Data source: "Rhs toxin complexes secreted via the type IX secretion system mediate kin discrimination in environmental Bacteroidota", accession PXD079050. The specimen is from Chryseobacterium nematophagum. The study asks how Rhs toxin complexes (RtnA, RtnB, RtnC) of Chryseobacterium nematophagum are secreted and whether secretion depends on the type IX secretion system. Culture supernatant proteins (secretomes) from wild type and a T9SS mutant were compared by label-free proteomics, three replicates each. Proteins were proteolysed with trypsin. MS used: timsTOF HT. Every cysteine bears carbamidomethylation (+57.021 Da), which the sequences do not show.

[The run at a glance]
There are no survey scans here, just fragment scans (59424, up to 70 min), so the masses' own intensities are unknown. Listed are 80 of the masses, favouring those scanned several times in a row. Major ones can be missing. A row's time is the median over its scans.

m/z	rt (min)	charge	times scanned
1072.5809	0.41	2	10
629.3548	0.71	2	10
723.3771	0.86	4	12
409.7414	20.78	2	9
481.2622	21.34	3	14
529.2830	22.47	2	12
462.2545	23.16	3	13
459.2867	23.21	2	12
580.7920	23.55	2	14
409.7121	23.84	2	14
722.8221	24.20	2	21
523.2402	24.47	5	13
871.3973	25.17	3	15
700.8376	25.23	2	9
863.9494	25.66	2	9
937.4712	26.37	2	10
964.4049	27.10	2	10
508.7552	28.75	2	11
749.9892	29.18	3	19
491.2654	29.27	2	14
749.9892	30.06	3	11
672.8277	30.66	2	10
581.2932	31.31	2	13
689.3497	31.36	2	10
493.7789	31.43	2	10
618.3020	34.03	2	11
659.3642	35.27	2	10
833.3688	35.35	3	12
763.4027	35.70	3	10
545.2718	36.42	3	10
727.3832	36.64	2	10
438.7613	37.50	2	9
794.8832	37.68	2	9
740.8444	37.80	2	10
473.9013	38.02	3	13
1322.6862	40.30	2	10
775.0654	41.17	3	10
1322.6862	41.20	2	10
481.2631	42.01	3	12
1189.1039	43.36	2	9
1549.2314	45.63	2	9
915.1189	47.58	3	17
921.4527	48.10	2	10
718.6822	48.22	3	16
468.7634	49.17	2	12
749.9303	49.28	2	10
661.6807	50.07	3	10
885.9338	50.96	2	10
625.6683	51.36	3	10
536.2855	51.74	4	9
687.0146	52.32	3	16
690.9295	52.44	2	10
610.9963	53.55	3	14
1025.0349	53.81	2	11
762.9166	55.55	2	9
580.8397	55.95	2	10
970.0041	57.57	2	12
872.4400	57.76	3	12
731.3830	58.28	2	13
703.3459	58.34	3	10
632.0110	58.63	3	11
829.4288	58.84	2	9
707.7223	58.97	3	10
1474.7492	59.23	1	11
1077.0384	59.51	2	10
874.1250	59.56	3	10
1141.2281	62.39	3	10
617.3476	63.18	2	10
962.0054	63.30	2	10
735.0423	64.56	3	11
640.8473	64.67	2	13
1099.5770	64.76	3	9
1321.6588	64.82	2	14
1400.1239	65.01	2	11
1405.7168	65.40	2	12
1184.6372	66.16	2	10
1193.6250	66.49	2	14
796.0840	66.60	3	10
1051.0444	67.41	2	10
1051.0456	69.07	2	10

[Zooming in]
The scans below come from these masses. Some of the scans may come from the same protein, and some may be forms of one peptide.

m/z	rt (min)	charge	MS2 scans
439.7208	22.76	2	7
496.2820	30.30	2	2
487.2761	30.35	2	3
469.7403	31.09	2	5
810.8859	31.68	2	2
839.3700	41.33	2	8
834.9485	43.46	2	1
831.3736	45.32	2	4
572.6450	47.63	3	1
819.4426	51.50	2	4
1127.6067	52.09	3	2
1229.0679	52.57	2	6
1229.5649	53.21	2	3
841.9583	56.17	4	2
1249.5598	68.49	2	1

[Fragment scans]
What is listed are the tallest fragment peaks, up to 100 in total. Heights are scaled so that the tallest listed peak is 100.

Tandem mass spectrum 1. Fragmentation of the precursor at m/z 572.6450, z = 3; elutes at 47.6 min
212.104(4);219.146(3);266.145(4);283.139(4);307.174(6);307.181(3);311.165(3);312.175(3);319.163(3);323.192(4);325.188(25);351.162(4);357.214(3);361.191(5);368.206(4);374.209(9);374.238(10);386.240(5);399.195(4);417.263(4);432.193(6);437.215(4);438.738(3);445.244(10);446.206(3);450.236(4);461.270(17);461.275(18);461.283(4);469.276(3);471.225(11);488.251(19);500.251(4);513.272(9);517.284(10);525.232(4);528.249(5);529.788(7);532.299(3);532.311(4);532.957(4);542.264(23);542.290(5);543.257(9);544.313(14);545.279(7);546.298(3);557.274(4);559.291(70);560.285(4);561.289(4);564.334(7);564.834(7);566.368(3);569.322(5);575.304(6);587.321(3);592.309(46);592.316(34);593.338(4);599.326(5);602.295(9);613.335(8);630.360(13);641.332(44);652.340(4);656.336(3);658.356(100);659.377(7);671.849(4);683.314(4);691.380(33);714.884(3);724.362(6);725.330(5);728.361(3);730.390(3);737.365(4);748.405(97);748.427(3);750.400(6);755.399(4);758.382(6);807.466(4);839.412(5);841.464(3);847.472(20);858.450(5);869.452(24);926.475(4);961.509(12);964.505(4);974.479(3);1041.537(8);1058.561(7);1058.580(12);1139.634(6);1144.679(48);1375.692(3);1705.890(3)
Ions assigned: y(4)+ at 374.24 | y(5)+ +S at 461.27 | y(6)+ +M at 592.31 | y(7)+ +V at 691.38 | y(8)+ +G at 748.41 | y(9)+ +V at 847.47 | y(10)+ +N at 961.51 | y(11)+ +P at 1058.56 | y(11)++ at 529.79 | b(2)+ +NP at 212.10 | b(3)+ +I at 325.19 | b(4)+ +Y at 488.25 | b(5)+ +A at 559.29 | b(6)+ +V at 658.36 | b(7)+ +P at 755.40 | b(8)+ +N at 869.45 | y(4)-NH3+ at 357.21 | y(8)-H2O+ at 730.39 | y(11)-NH3+ at 1041.54 | y(12)-H2O+ at 1139.63 | b(3)-H2O+ at 307.17 | b(4)-NH3+ at 471.23 | b(5)-NH3+ at 542.26 | b(6)-NH3+ at 641.33 | a(6)+ at 630.36 | PIY internal at 374.21 | PIYA internal at 445.24 | PIYAV internal at 544.31
First choice: NPIYAVPNVGVMSGIGK
Estimated confidence: high
Other candidates: none
Protein: Type IX secretion system protein PorV domain-containing protein (D1631_08170, A0A3M7LDE2)

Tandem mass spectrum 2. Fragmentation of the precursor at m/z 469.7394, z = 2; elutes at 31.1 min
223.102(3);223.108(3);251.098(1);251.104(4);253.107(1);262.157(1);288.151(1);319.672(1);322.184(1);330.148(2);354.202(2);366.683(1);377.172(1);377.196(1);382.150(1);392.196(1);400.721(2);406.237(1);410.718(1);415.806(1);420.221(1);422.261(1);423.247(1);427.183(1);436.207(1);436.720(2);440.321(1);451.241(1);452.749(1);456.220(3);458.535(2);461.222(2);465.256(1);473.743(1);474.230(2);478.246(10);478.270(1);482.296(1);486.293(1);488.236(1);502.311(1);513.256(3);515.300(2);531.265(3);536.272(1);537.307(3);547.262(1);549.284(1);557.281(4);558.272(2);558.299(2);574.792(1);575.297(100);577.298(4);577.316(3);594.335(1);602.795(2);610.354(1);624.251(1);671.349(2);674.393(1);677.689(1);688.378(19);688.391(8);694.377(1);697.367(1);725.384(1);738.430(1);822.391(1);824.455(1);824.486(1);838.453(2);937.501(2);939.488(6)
Ions assigned: y(3)+ +MAR at 377.20 | y(4)+ +T at 478.25 | y(5)+ +P at 575.30 | y(5)++ at 288.15 | y(6)+ +L at 688.38 | b(2)+ +SY at 251.10 | y(5)-H2O+ at 557.28 | y(5)-NH3+ at 558.27 | y(6)-NH3+ at 671.35 | a(2)+ at 223.11 | p-NH3++ at 461.22 | PTM internal at 330.15
First choice: SYLPTMAR
Estimated confidence: high
Other candidates: none
Protein: Type IX secretion system protein PorV domain-containing protein (D1631_08170, A0A3M7LDE2)

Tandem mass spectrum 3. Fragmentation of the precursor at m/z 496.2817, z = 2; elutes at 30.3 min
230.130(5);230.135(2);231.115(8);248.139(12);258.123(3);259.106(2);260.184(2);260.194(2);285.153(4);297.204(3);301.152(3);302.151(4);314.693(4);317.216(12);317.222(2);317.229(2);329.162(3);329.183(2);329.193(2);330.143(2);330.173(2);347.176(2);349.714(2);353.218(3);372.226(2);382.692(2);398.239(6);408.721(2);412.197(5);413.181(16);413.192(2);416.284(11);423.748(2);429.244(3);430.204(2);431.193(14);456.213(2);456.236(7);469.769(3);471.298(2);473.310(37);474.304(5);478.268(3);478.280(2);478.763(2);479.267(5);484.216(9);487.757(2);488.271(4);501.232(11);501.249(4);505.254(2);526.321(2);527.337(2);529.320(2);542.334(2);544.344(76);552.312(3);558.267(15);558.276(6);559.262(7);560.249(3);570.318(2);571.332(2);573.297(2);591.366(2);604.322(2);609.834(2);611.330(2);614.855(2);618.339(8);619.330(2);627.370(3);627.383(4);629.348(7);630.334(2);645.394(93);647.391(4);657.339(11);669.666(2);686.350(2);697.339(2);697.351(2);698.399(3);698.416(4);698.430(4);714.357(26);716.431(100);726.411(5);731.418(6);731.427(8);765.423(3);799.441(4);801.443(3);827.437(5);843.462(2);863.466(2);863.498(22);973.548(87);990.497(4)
Ions assigned: y(2)+ +LK at 260.19 | y(3)+ +G at 317.22 | y(4)+ +V at 416.28 | y(5)+ +G at 473.31 | y(6)+ +A at 544.34 | y(7)+ +T at 645.39 | y(8)+ +A at 716.43 | y(9)+ +F at 863.50 | b(3)+ +QFA at 347.18 | y(7)-H2O+ at 627.38 | y(7)-NH3++ at 314.69 | y(8)-H2O+ at 698.42 | y(8)-H2O++ at 349.71 | y(9)-NH3++ at 423.75 | b(2)-H2O+ at 258.12 | b(2)-NH3+ at 259.11 | b(3)-H2O+ at 329.16 | b(3)-NH3+ at 330.14 | b(4)-H2O+ at 430.20 | b(4)-NH3+ at 431.19 | b(5)-H2O+ at 501.25 | b(6)-H2O+ at 558.27 | b(7)-H2O+ at 657.34 | b(8)-H2O+ at 714.36 | b(9)-H2O+ at 827.44 | a(2)+ at 248.14 | ATAG internal at 301.15 | TAGV internal at 329.18
First choice: QFATAGVGLK
Estimated confidence: high
Other candidates: none
Protein: Type IX secretion system protein PorV domain-containing protein (D1631_08170, A0A3M7LDE2)

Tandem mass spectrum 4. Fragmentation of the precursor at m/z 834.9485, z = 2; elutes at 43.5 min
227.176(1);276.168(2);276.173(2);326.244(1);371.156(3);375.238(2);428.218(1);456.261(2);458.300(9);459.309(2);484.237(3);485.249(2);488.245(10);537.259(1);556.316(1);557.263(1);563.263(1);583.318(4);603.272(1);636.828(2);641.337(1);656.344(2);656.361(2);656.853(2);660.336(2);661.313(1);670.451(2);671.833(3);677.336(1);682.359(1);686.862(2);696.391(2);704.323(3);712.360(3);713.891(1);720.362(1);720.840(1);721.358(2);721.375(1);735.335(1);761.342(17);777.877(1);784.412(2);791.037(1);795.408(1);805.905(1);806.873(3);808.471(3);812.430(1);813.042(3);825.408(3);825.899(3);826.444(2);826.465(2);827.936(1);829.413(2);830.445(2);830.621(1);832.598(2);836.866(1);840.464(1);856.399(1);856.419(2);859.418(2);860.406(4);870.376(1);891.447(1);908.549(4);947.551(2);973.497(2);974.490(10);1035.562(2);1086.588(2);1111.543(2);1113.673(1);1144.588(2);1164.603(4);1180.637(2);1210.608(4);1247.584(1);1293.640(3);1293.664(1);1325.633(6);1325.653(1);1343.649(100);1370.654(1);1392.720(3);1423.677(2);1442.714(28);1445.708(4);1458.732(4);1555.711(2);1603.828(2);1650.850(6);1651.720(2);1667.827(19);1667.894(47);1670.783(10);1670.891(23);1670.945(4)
Ions assigned: y(2)+ +TR at 276.17 | y(4)+ +PN(deam) at 488.25 | y(5)+ +D at 603.27 | y(6)+ +T at 704.32 | y(7)+ +G at 761.34 | y(8)+ +V at 860.41 | y(9)+ +L at 973.50 | y(13)+ at 1343.65 | y(14)+ +V at 1442.71 | b(2)+ +LL at 227.18 | b(3)+ +V at 326.24 | b(7)+ at 696.39 | b(9)+ +LV at 908.55 | y(13)-H2O+ at 1325.63 | b(10)-H2O+ at 947.55 | p-NH3++ at 826.44 | PGSE internal at 371.16
First choice: LLVPGSELVGTDPN(deam)TR
Estimated confidence: fairly high
Other candidates: none
Protein: Type IX secretion system protein PorV domain-containing protein (D1631_08170, A0A3M7LDE2)

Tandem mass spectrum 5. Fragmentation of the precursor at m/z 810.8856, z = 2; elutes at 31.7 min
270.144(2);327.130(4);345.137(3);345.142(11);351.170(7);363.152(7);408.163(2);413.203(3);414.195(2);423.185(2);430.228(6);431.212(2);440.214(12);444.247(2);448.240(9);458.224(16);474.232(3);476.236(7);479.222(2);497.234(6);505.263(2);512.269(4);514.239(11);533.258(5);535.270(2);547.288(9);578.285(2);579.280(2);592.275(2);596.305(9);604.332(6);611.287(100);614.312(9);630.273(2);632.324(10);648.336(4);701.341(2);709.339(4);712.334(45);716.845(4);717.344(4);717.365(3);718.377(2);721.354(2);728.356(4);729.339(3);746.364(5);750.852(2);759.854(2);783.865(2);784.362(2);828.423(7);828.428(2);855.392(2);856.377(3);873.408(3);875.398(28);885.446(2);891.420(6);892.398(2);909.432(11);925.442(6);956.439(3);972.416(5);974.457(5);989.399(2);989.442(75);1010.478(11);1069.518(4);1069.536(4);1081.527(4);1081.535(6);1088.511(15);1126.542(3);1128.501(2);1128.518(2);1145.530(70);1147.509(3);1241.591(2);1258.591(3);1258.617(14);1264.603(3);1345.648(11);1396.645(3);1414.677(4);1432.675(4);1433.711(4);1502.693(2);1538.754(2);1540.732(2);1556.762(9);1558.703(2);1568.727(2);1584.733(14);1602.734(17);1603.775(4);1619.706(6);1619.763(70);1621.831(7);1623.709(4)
Ions assigned: y(3)+ +M(ox)GK at 351.17 | y(4)+ +Y at 514.24 | y(5)+ +P at 611.29 | y(6)+ +T at 712.33 | y(7)+ +Y at 875.40 | y(8)+ +N at 989.44 | y(9)+ +V at 1088.51 | y(10)+ +G at 1145.53 | y(11)+ +L at 1258.62 | y(12)+ +S at 1345.65 | y(13)+ +S at 1432.68 | y(13)++ at 716.85 | b(4)+ at 363.15 | b(5)+ +L at 476.24 | b(6)+ +G at 533.26 | b(7)+ +V at 632.32 | b(8)+ +N at 746.36 | b(9)+ +Y at 909.43 | b(10)+ +T at 1010.48 | y(5)-CH4SO+ at 547.29 | y(6)-CH4SO+ at 648.34 | y(8)-CH4SO+ at 925.44 | y(8)-NH3+ at 972.42 | y(10)-CH4SO+ at 1081.54 | y(10)-NH3+ at 1128.50 | y(11)-NH3+ at 1241.59 | y(13)-H2O+ at 1414.68 | y(14)-NH3+ at 1502.69 | b(4)-H2O+ at 345.14 | b(5)-H2O+ at 458.22 | b(7)-H2O+ at 614.31 | b(8)-H2O+ at 728.36 | b(8)-NH3+ at 729.34 | b(9)-H2O+ at 891.42 | b(9)-NH3+ at 892.40 | a(5)+ at 448.24 | a(6)+ at 505.26 | a(7)+ at 604.33 | a(8)+ at 718.38 | y(13)++ isotope at 717.34
First choice: TSSSLGVNYTPYM(ox)GK
Estimated confidence: high
Other candidates: none
Protein: Type IX secretion system protein PorV domain-containing protein (D1631_08170, A0A3M7LDE2)

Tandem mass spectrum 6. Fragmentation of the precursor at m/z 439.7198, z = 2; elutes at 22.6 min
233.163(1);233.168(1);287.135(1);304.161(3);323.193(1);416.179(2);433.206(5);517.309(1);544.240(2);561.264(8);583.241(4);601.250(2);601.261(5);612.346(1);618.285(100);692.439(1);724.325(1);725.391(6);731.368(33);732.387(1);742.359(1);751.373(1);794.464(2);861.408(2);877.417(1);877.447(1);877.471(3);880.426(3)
Ions assigned: y(2)+ +ER at 304.16 | y(3)+ +E at 433.21 | y(4)+ +Q at 561.26 | y(5)+ +G at 618.29 | y(6)+ +L at 731.37 | y(2)-NH3+ at 287.14 | y(3)-NH3+ at 416.18 | y(4)-NH3+ at 544.24 | y(5)-NH3+ at 601.26 | a(2)+ at 233.16
First choice: FLGQEER
Estimated confidence: high
Other candidates: none
Protein: Type IX secretion system protein PorV domain-containing protein (D1631_08170, A0A3M7LDE2)

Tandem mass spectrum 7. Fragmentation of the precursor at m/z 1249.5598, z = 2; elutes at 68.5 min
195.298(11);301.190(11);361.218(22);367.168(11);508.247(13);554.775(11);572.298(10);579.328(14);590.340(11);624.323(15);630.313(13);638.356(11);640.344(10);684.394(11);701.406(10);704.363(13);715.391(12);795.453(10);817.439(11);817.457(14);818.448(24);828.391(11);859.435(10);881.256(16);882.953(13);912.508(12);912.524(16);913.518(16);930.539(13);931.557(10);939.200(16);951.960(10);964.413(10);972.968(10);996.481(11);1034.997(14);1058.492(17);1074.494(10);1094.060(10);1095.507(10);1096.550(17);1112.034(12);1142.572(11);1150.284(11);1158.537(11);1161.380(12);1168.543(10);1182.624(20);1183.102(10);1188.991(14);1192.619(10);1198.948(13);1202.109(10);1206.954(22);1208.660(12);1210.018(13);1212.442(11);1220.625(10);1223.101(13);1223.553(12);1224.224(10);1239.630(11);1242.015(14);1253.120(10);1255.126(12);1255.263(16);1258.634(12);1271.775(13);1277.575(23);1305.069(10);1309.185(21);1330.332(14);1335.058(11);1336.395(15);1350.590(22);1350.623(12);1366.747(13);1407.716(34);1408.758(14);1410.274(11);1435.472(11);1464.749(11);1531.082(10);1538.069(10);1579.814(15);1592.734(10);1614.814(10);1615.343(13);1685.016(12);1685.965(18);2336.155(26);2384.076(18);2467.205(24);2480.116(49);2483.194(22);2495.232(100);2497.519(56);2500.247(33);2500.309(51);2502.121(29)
Ions assigned: y(3)+ +SVR at 361.22 | y(5)+ +AF at 579.33 | y(9)+ at 1058.49 | y(11)+ +EY at 1350.59 | y(21)+ at 2384.08 | b(9)+ at 964.41 | b(12)+ +ALE at 1277.58 | b(5)-H2O+ at 508.25
First choice: NPNSIMYSGALEYSYDNAFSVR
Estimated confidence: fairly high
Other candidates: none
Protein: Type IX secretion system protein PorV domain-containing protein (D1631_08170, A0A3M7LDE2)

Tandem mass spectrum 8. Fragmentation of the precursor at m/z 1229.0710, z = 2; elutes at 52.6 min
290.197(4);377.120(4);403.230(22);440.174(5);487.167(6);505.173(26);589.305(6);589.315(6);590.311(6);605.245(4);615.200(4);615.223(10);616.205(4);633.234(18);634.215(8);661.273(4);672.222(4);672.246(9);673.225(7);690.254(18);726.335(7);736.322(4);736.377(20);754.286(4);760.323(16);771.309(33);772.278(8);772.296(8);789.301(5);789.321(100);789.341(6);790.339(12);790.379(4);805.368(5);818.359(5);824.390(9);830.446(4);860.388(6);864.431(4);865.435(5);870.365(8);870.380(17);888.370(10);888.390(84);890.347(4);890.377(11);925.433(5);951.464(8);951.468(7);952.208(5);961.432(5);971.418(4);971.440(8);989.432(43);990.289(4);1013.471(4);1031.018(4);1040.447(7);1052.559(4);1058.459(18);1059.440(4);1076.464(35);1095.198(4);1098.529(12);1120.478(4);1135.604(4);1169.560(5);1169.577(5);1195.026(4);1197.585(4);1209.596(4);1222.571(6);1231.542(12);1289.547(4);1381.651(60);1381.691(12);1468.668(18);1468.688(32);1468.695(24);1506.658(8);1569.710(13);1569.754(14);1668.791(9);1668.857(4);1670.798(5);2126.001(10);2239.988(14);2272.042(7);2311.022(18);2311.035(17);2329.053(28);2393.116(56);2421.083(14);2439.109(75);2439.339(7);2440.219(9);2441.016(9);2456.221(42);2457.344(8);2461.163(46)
Ions assigned: y(4)+ at 403.23 | y(5)+ +W at 589.31 | y(6)+ +F at 736.38 | y(7)+ +Q at 864.43 | y(8)+ +S at 951.47 | y(9)+ +F at 1098.53 | y(10)+ +A at 1169.58 | y(12)+ +PD at 1381.65 | y(13)+ +S at 1468.69 | y(14)+ +T at 1569.75 | y(15)+ +V at 1668.79 | y(21)+ at 2272.04 | y(22)+ +G at 2329.05 | b(6)+ at 505.17 | b(7)+ +Q at 633.23 | b(8)+ +G at 690.25 | b(9)+ +V at 789.32 | b(10)+ +V at 888.39 | b(11)+ +T at 989.43 | b(12)+ +S at 1076.46 | b(16)+ at 1506.66 | b(22)+ at 2239.99 | b(23)+ +A at 2311.02 | y(13)-NH3++ at 726.34 | y(22)-H2O+ at 2311.04 | b(6)-H2O+ at 487.17 | b(7)-H2O+ at 615.22 | b(7)-NH3+ at 616.21 | b(8)-H2O+ at 672.25 | b(8)-NH3+ at 673.23 | b(9)-H2O+ at 771.31 | b(9)-NH3+ at 772.30 | b(10)-CH4SO+ at 824.39 | b(10)-H2O+ at 870.38 | b(11)-CH4SO+ at 925.43 | b(11)-H2O+ at 971.42 | b(12)-H2O+ at 1058.46 | b(12)-NH3+ at 1059.44 | a(10)+ at 860.39
First choice: AGGM(ox)GDQGVVTSPDAFSQFWNAAK
Estimated confidence: high
Other candidates: none
Protein: Type IX secretion system protein PorV domain-containing protein (D1631_08170, A0A3M7LDE2)

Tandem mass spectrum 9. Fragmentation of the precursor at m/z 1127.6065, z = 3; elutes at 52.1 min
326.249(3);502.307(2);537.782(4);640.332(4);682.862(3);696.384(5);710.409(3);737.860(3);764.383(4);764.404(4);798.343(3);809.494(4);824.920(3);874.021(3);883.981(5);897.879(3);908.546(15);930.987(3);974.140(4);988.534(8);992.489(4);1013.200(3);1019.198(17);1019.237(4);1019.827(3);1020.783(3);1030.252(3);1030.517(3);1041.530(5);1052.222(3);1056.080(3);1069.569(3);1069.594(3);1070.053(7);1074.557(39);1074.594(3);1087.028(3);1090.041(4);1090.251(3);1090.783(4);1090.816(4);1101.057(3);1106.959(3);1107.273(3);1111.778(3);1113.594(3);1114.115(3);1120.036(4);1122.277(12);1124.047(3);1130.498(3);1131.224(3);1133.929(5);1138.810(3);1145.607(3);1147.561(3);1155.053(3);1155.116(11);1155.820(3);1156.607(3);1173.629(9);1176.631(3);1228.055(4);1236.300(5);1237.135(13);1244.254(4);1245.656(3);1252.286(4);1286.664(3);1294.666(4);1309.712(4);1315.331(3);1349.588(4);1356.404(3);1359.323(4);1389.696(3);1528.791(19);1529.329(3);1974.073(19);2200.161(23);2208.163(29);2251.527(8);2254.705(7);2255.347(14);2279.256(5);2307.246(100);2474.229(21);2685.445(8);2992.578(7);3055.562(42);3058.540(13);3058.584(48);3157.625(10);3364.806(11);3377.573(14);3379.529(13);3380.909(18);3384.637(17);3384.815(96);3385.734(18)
Compared with scan 4, the neutral mass is about 1711.92 Da heavier. Shared peaks include scan 4's b(3)+, b(7)+ and b(9)+. Moved by the same mass: scan 4's y(4)+ to 2200.16 (y(21)+ here), y(9)+ to 2685.45 (y(26)+ here), y(13)+ to 3055.56 (y(30)+ here).
Ions assigned: y(8)+ at 764.40 | y(11)+ +PNV at 1074.56 | y(11)++ at 537.78 | y(12)+ +V at 1173.63 | y(21)+ at 2200.16 | y(24)++ +GTD at 1237.14 | y(25)++ +V at 1286.66 | y(26)+ +L at 2685.45 | y(30)+ at 3055.56 | y(30)+++ at 1019.20 | b(3)+ +LLV at 326.25 | b(7)+ at 696.38 | b(9)+ +LV at 908.55 | b(18)++ at 930.99 | b(19)+ +I at 1974.07 | b(21)+ +YA at 2208.16 | b(22)+ +V at 2307.25 | y(12)-NH3+ at 1156.61 | y(14)-H2O+ at 1389.70 | b(22)-NH3++ at 1145.61 | a(22)+ at 2279.26
First choice: LLVPGSELVGTDPNTRNPIYAVPNVGVM(ox)SGIGK
Estimated confidence: fairly high
Other candidates: none
Protein: Type IX secretion system protein PorV domain-containing protein (D1631_08170, A0A3M7LDE2)

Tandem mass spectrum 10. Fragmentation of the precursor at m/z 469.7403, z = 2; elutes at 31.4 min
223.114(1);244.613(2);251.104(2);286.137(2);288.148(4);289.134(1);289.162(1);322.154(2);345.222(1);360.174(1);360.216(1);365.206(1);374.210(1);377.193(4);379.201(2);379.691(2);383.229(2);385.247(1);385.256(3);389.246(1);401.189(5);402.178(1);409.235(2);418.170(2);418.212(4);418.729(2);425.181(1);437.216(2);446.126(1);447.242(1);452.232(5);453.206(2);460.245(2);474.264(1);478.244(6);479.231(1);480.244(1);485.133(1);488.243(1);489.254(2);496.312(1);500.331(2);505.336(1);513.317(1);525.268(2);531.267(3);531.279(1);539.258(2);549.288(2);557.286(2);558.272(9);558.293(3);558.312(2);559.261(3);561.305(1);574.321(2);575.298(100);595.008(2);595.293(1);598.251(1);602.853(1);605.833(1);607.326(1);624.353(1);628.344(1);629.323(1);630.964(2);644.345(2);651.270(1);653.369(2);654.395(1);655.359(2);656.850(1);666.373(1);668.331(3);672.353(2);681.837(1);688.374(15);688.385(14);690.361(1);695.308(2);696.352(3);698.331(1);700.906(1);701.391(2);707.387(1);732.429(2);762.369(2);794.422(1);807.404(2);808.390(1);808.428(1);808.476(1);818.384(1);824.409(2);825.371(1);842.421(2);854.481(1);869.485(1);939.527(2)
Same precursor as scan 2 and at about the same time. Recurring here: scan 2's b(2)+, y(3)+, y(4)+, y(5)+, y(5)++ and y(6)+.
Ions assigned: y(3)+ +MAR at 377.19 | y(4)+ +T at 478.24 | y(5)+ +P at 575.30 | y(5)++ at 288.15 | y(6)+ +L at 688.39 | b(2)+ +SY at 251.10 | y(3)-NH3+ at 360.17 | y(5)-H2O+ at 557.29 | y(5)-NH3+ at 558.27 | YLP internal at 374.21 | PTMA internal at 401.19
First choice: SYLPTMAR
Estimated confidence: fairly high
Other candidates: none
Protein: Type IX secretion system protein PorV domain-containing protein (D1631_08170, A0A3M7LDE2)

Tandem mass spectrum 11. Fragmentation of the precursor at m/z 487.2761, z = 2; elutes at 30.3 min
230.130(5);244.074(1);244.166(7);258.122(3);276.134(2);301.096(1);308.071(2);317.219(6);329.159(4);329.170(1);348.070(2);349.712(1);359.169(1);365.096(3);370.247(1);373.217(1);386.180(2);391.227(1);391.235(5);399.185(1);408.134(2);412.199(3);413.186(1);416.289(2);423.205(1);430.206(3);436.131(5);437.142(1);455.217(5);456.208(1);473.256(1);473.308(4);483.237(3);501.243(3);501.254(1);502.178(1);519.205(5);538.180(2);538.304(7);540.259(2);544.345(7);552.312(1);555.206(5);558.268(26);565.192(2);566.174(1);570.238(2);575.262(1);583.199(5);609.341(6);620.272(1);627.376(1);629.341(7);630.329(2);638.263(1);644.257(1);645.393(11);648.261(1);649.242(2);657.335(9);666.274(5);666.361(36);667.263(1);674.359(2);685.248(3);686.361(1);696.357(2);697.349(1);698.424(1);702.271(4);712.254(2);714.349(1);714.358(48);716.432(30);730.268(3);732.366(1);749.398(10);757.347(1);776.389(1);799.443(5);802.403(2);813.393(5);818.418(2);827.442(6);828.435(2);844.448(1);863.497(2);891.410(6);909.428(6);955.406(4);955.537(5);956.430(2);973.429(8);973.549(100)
Ions assigned: none made
First choice: unknown

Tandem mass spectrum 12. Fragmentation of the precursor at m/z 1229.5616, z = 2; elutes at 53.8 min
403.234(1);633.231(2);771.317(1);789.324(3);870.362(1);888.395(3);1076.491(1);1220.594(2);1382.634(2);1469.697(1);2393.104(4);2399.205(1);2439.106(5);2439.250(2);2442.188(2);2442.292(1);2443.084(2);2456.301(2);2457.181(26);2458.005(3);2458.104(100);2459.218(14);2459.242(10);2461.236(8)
Compared with scan 8, the neutral mass is about 0.98 Da heavier. The peaks in common include scan 8's b(7)+, b(9)+, b(10)+ and y(4)+. Shifted by that mass: that scan's y(12)+ to 1382.63, y(13)+ to 1469.70.
Ions assigned: y(4)+ at 403.23 | y(12)+ at 1382.63 | y(13)+ +S at 1469.70 | b(7)+ at 633.23 | b(9)+ +GV at 789.32 | b(10)+ +V at 888.40 | b(12)+ +TS at 1076.49 | b(9)-H2O+ at 771.32 | p+ at 2458.10
First choice: AGGM(ox)GDQGVVTSPDAFSQ(deam)FWNAAK
Estimated confidence: medium
Other candidates: AGGM(ox)GDQGVVTSPDAFSQFWNAAK via the M+1 peak, very low
The 1 Da shift has two readings: isotope or deamidation.
Protein: Type IX secretion system protein PorV domain-containing protein (D1631_08170, A0A3M7LDE2), if the peptide is right

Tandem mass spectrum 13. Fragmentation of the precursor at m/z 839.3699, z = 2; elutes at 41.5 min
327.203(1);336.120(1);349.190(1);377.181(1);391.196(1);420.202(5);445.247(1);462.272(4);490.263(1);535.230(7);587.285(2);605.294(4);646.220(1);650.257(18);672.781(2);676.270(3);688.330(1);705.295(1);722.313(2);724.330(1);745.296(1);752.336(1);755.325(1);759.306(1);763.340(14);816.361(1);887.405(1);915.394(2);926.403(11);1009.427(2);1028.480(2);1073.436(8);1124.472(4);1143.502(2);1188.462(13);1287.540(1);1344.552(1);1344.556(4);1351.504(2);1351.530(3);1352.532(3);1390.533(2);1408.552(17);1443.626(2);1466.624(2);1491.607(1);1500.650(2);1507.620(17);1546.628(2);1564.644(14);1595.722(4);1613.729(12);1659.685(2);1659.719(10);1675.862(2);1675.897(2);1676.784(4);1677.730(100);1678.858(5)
Ions assigned: y(3)+ +MNR at 420.20 | y(4)+ +D at 535.23 | y(5)+ +D at 650.26 | y(6)+ +L at 763.34 | y(7)+ +Y at 926.40 | y(8)+ +M(ox) at 1073.44 | y(9)+ +D at 1188.46 | y(10)+ +Y at 1351.53 | y(10)++ at 676.27 | y(11)+ +G at 1408.55 | y(12)+ +V at 1507.62 | y(13)+ +G at 1564.64 | b(4)+ at 327.20 | b(5)+ +Y at 490.26 | b(6)+ +D at 605.29 | b(7)+ +M(ox) at 752.34 | b(8)+ +Y at 915.39 | b(9)+ +L at 1028.48 | b(10)+ +D at 1143.50 | y(9)-CH4SO+ at 1124.47 | y(10)-CH4SO+ at 1287.54 | y(11)-CH4SO+ at 1344.55 | y(11)-H2O+ at 1390.53 | y(12)-CH4SO+ at 1443.63 | y(13)-CH4SO+ at 1500.65 | y(13)-H2O+ at 1546.63 | b(6)-H2O+ at 587.29 | b(7)-CH4SO+ at 688.33 | a(5)+ at 462.27 | a(7)+ at 724.33 | p+ at 1677.73 | GYD internal at 336.12 | GVGY internal at 377.18 | y(10)+ isotope at 1352.53
First choice: LGVGYDM(ox)YLDDMNR
Estimated confidence: high
Other candidates: none
Protein: Type IX secretion system protein PorV domain-containing protein (D1631_08170, A0A3M7LDE2)

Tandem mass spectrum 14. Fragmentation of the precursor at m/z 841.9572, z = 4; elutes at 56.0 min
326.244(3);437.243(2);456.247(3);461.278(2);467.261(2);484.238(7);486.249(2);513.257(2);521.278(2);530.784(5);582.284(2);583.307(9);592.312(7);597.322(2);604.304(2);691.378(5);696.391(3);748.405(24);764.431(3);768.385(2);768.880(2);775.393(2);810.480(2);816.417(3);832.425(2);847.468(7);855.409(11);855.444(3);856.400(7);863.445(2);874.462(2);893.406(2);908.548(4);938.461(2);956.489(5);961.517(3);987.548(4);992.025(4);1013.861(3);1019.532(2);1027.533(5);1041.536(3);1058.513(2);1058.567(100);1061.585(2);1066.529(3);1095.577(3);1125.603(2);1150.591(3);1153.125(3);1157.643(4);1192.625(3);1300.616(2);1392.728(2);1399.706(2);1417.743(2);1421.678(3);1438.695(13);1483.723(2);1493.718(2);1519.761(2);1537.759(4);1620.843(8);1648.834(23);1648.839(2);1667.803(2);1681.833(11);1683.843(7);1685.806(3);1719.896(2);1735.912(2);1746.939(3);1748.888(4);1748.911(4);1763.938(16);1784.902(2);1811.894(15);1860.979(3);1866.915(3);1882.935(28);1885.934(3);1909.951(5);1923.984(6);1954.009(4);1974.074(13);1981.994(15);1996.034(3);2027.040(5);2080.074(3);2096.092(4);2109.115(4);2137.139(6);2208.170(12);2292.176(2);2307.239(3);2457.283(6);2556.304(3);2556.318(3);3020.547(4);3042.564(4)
Relative to scan 9, the neutral mass is about 16.00 Da lighter. Recurring here: that scan's b(3)+, b(7)+, b(9)+, b(19)+, b(21)+ and b(22)+. Shifted by that mass, divided by the ion's charge: scan 9's y(8)+ to 748.41, y(11)+ to 1058.57, y(12)+ to 1157.64, y(30)+++ to 1013.86.
Ions assigned: y(5)+ at 461.28 | y(6)+ +M at 592.31 | y(7)+ +V at 691.38 | y(8)+ +G at 748.41 | y(9)+ +V at 847.47 | y(10)+ +N at 961.52 | y(11)+ +P at 1058.57 | y(12)+ +V at 1157.64 | y(24)+ at 2457.28 | y(25)+ +V at 2556.32 | y(27)++ +EL at 1399.71 | y(30)+++ +PGS at 1013.86 | b(3)+ +LLV at 326.24 | b(7)+ at 696.39 | b(9)+ +LV at 908.55 | b(14)+ at 1392.73 | b(17)+ +TRN at 1763.94 | b(18)+ +P at 1860.98 | b(19)+ +I at 1974.07 | b(19)++ at 987.55 | b(20)+ +Y at 2137.14 | b(21)+ +A at 2208.17 | b(22)+ +V at 2307.24 | y(11)-NH3+ at 1041.54 | y(11)-NH3++ at 521.28 | b(21)-H2O++ at 1095.58 | PNVGV internal at 467.26 | PGSEL internal at 484.24 | PGSELV internal at 583.31
First choice: LLVPGSELVGTDPNTRNPIYAVPNVGVMSGIGK
Estimated confidence: high
Other candidates: none
Protein: Type IX secretion system protein PorV domain-containing protein (D1631_08170, A0A3M7LDE2)

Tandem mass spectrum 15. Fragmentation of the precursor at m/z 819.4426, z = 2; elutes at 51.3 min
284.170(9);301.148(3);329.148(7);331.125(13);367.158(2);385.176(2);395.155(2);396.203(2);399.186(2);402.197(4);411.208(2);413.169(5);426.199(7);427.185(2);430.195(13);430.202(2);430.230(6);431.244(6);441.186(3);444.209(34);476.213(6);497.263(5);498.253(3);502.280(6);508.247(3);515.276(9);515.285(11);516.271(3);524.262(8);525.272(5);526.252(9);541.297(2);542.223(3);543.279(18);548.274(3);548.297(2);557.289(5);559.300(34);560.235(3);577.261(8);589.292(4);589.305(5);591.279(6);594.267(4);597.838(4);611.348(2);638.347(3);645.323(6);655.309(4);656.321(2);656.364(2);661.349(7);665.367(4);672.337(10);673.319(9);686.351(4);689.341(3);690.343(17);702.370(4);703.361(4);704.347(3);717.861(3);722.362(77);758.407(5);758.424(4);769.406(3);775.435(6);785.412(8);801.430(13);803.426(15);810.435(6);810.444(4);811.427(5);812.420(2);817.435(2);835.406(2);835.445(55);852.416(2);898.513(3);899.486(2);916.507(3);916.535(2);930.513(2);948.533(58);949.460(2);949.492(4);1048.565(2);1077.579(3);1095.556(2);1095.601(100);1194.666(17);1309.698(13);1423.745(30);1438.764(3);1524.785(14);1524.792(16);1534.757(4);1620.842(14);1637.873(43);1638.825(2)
Ions assigned: y(2)+ +HK at 284.17 | y(3)+ +F at 431.24 | y(4)+ +A at 502.28 | y(5)+ +G at 559.30 | y(6)+ +Y at 722.36 | y(7)+ +L at 835.45 | y(8)+ +L at 948.53 | y(9)+ +F at 1095.60 | y(9)++ at 548.30 | y(10)+ +V at 1194.67 | y(10)++ at 597.84 | y(11)+ +D at 1309.70 | y(12)+ +N at 1423.75 | y(13)+ +T at 1524.79 | b(4)+ at 444.21 | b(5)+ +V at 543.28 | b(6)+ +F at 690.34 | b(7)+ +L at 803.43 | b(8)+ +L at 916.51 | y(12)-H2O++ at 703.36 | b(4)-H2O+ at 426.20 | b(4)-NH3+ at 427.19 | b(5)-H2O+ at 525.27 | b(5)-NH3+ at 526.25 | b(6)-H2O+ at 672.34 | b(6)-NH3+ at 673.32 | b(7)-H2O+ at 785.41 | b(8)-H2O+ at 898.51 | b(8)-NH3+ at 899.49 | a(5)+ at 515.29 | a(7)+ at 775.44 | p-H2O++ at 810.44 | p+ at 1637.87 | NDV internal at 329.15 | TND internal at 331.13 | TNDV internal at 430.20 | NDVF internal at 476.21
First choice: LTNDVFLLYGAFHK
Estimated confidence: high
Other candidates: none
Protein: Type IX secretion system protein PorV domain-containing protein (D1631_08170, A0A3M7LDE2)

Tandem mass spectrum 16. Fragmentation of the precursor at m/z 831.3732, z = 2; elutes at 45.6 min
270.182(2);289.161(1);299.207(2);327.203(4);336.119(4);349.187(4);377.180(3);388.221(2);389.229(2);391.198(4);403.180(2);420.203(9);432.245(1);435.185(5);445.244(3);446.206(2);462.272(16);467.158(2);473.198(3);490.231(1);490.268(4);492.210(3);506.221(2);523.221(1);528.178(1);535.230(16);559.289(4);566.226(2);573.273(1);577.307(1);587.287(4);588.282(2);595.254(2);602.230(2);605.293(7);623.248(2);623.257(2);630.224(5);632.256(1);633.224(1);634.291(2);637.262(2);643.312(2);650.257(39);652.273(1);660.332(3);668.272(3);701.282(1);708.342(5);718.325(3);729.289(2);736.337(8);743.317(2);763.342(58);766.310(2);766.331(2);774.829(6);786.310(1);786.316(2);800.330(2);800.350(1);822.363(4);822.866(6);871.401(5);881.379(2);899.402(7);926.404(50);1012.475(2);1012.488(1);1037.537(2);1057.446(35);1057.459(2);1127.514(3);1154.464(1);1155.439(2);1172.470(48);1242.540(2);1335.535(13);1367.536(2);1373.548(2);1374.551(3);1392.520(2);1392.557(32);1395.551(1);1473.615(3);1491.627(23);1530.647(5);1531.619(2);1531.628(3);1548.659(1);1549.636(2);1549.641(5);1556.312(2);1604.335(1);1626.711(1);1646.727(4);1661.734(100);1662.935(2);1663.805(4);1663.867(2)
Relative to scan 13, the neutral mass is about 15.99 Da lighter. The peaks in common include that scan's b(4)+, b(5)+, b(6)+, y(3)+, y(4)+, y(5)+, y(6)+ and y(7)+. Moved by the same mass: scan 13's b(7)+ to 736.34, b(8)+ to 899.40, b(9)+ to 1012.48, b(10)+ to 1127.51, y(8)+ to 1057.45.
Ions assigned: y(2)+ +NR at 289.16 | y(3)+ +M at 420.20 | y(4)+ +D at 535.23 | y(5)+ +D at 650.26 | y(6)+ +L at 763.34 | y(7)+ +Y at 926.40 | y(8)+ +M at 1057.45 | y(9)+ +D at 1172.47 | y(10)+ +Y at 1335.54 | y(10)++ at 668.27 | y(11)+ +G at 1392.56 | y(12)+ +V at 1491.63 | y(13)+ +G at 1548.66 | y(13)++ at 774.83 | b(3)+ +LGV at 270.18 | b(4)+ +G at 327.20 | b(5)+ +Y at 490.27 | b(6)+ +D at 605.29 | b(7)+ +M at 736.34 | b(8)+ +Y at 899.40 | b(9)+ +L at 1012.48 | b(10)+ +D at 1127.51 | b(11)+ +D at 1242.54 | y(3)-NH3+ at 403.18 | y(5)-NH3+ at 633.22 | y(9)-H2O+ at 1154.46 | y(9)-NH3+ at 1155.44 | y(11)-H2O+ at 1374.55 | y(12)-H2O+ at 1473.62 | y(13)-H2O+ at 1530.65 | y(13)-NH3+ at 1531.62 | y(13)-NH3++ at 766.31 | b(6)-H2O+ at 587.29 | b(7)-H2O+ at 718.33 | b(8)-H2O+ at 881.38 | a(4)+ at 299.21 | a(5)+ at 462.27 | a(7)+ at 708.34 | a(8)+ at 871.40 | p-H2O++ at 822.36 | p+ at 1661.73 | GYD internal at 336.12 | GVGY internal at 377.18 | VGYD internal at 435.19 | GYDM internal at 467.16 | DMYL internal at 523.22 | p-H2O++ isotope at 822.87
First choice: LGVGYDMYLDDMNR
Estimated confidence: high
Other candidates: none
Protein: Type IX secretion system protein PorV domain-containing protein (D1631_08170, A0A3M7LDE2)

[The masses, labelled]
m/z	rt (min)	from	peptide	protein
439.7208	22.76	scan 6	FLGQEER	Type IX secretion system protein PorV domain-containing protein (A0A3M7LDE2)
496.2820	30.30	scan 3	QFATAGVGLK	Type IX secretion system protein PorV domain-containing protein (A0A3M7LDE2)
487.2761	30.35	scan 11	unassigned	-
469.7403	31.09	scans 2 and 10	SYLPTMAR	Type IX secretion system protein PorV domain-containing protein (A0A3M7LDE2)
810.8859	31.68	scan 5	TSSSLGVNYTPYM(ox)GK	Type IX secretion system protein PorV domain-containing protein (A0A3M7LDE2)
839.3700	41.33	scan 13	LGVGYDM(ox)YLDDMNR	Type IX secretion system protein PorV domain-containing protein (A0A3M7LDE2)
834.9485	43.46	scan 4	LLVPGSELVGTDPN(deam)TR	Type IX secretion system protein PorV domain-containing protein (A0A3M7LDE2)
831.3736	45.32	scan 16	LGVGYDMYLDDMNR	Type IX secretion system protein PorV domain-containing protein (A0A3M7LDE2)
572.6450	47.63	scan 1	NPIYAVPNVGVMSGIGK	Type IX secretion system protein PorV domain-containing protein (A0A3M7LDE2)
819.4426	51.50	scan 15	LTNDVFLLYGAFHK	Type IX secretion system protein PorV domain-containing protein (A0A3M7LDE2)
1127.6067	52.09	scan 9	LLVPGSELVGTDPNTRNPIYAVPNVGVM(ox)SGIGK	Type IX secretion system protein PorV domain-containing protein (A0A3M7LDE2)
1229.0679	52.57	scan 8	AGGM(ox)GDQGVVTSPDAFSQFWNAAK	Type IX secretion system protein PorV domain-containing protein (A0A3M7LDE2)
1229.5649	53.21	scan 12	AGGM(ox)GDQGVVTSPDAFSQ(deam)FWNAAK (uncertain)	Type IX secretion system protein PorV domain-containing protein (A0A3M7LDE2), if the peptide is right
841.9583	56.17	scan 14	LLVPGSELVGTDPNTRNPIYAVPNVGVMSGIGK	Type IX secretion system protein PorV domain-containing protein (A0A3M7LDE2)
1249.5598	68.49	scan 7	NPNSIMYSGALEYSYDNAFSVR	Type IX secretion system protein PorV domain-containing protein (A0A3M7LDE2)

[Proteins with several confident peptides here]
- Scans 1, 2, 3, 4, 5, 6, 7, 8, 9, 10, 13, 14, 15 and 16: 11 peptides of Type IX secretion system protein PorV domain-containing protein (D1631_08170, A0A3M7LDE2). These scans cover residues 45-68, 74-109, 234-255, 265-297, 301-322 and 336-345 of its 387 residues. Scan 12 may belong here too.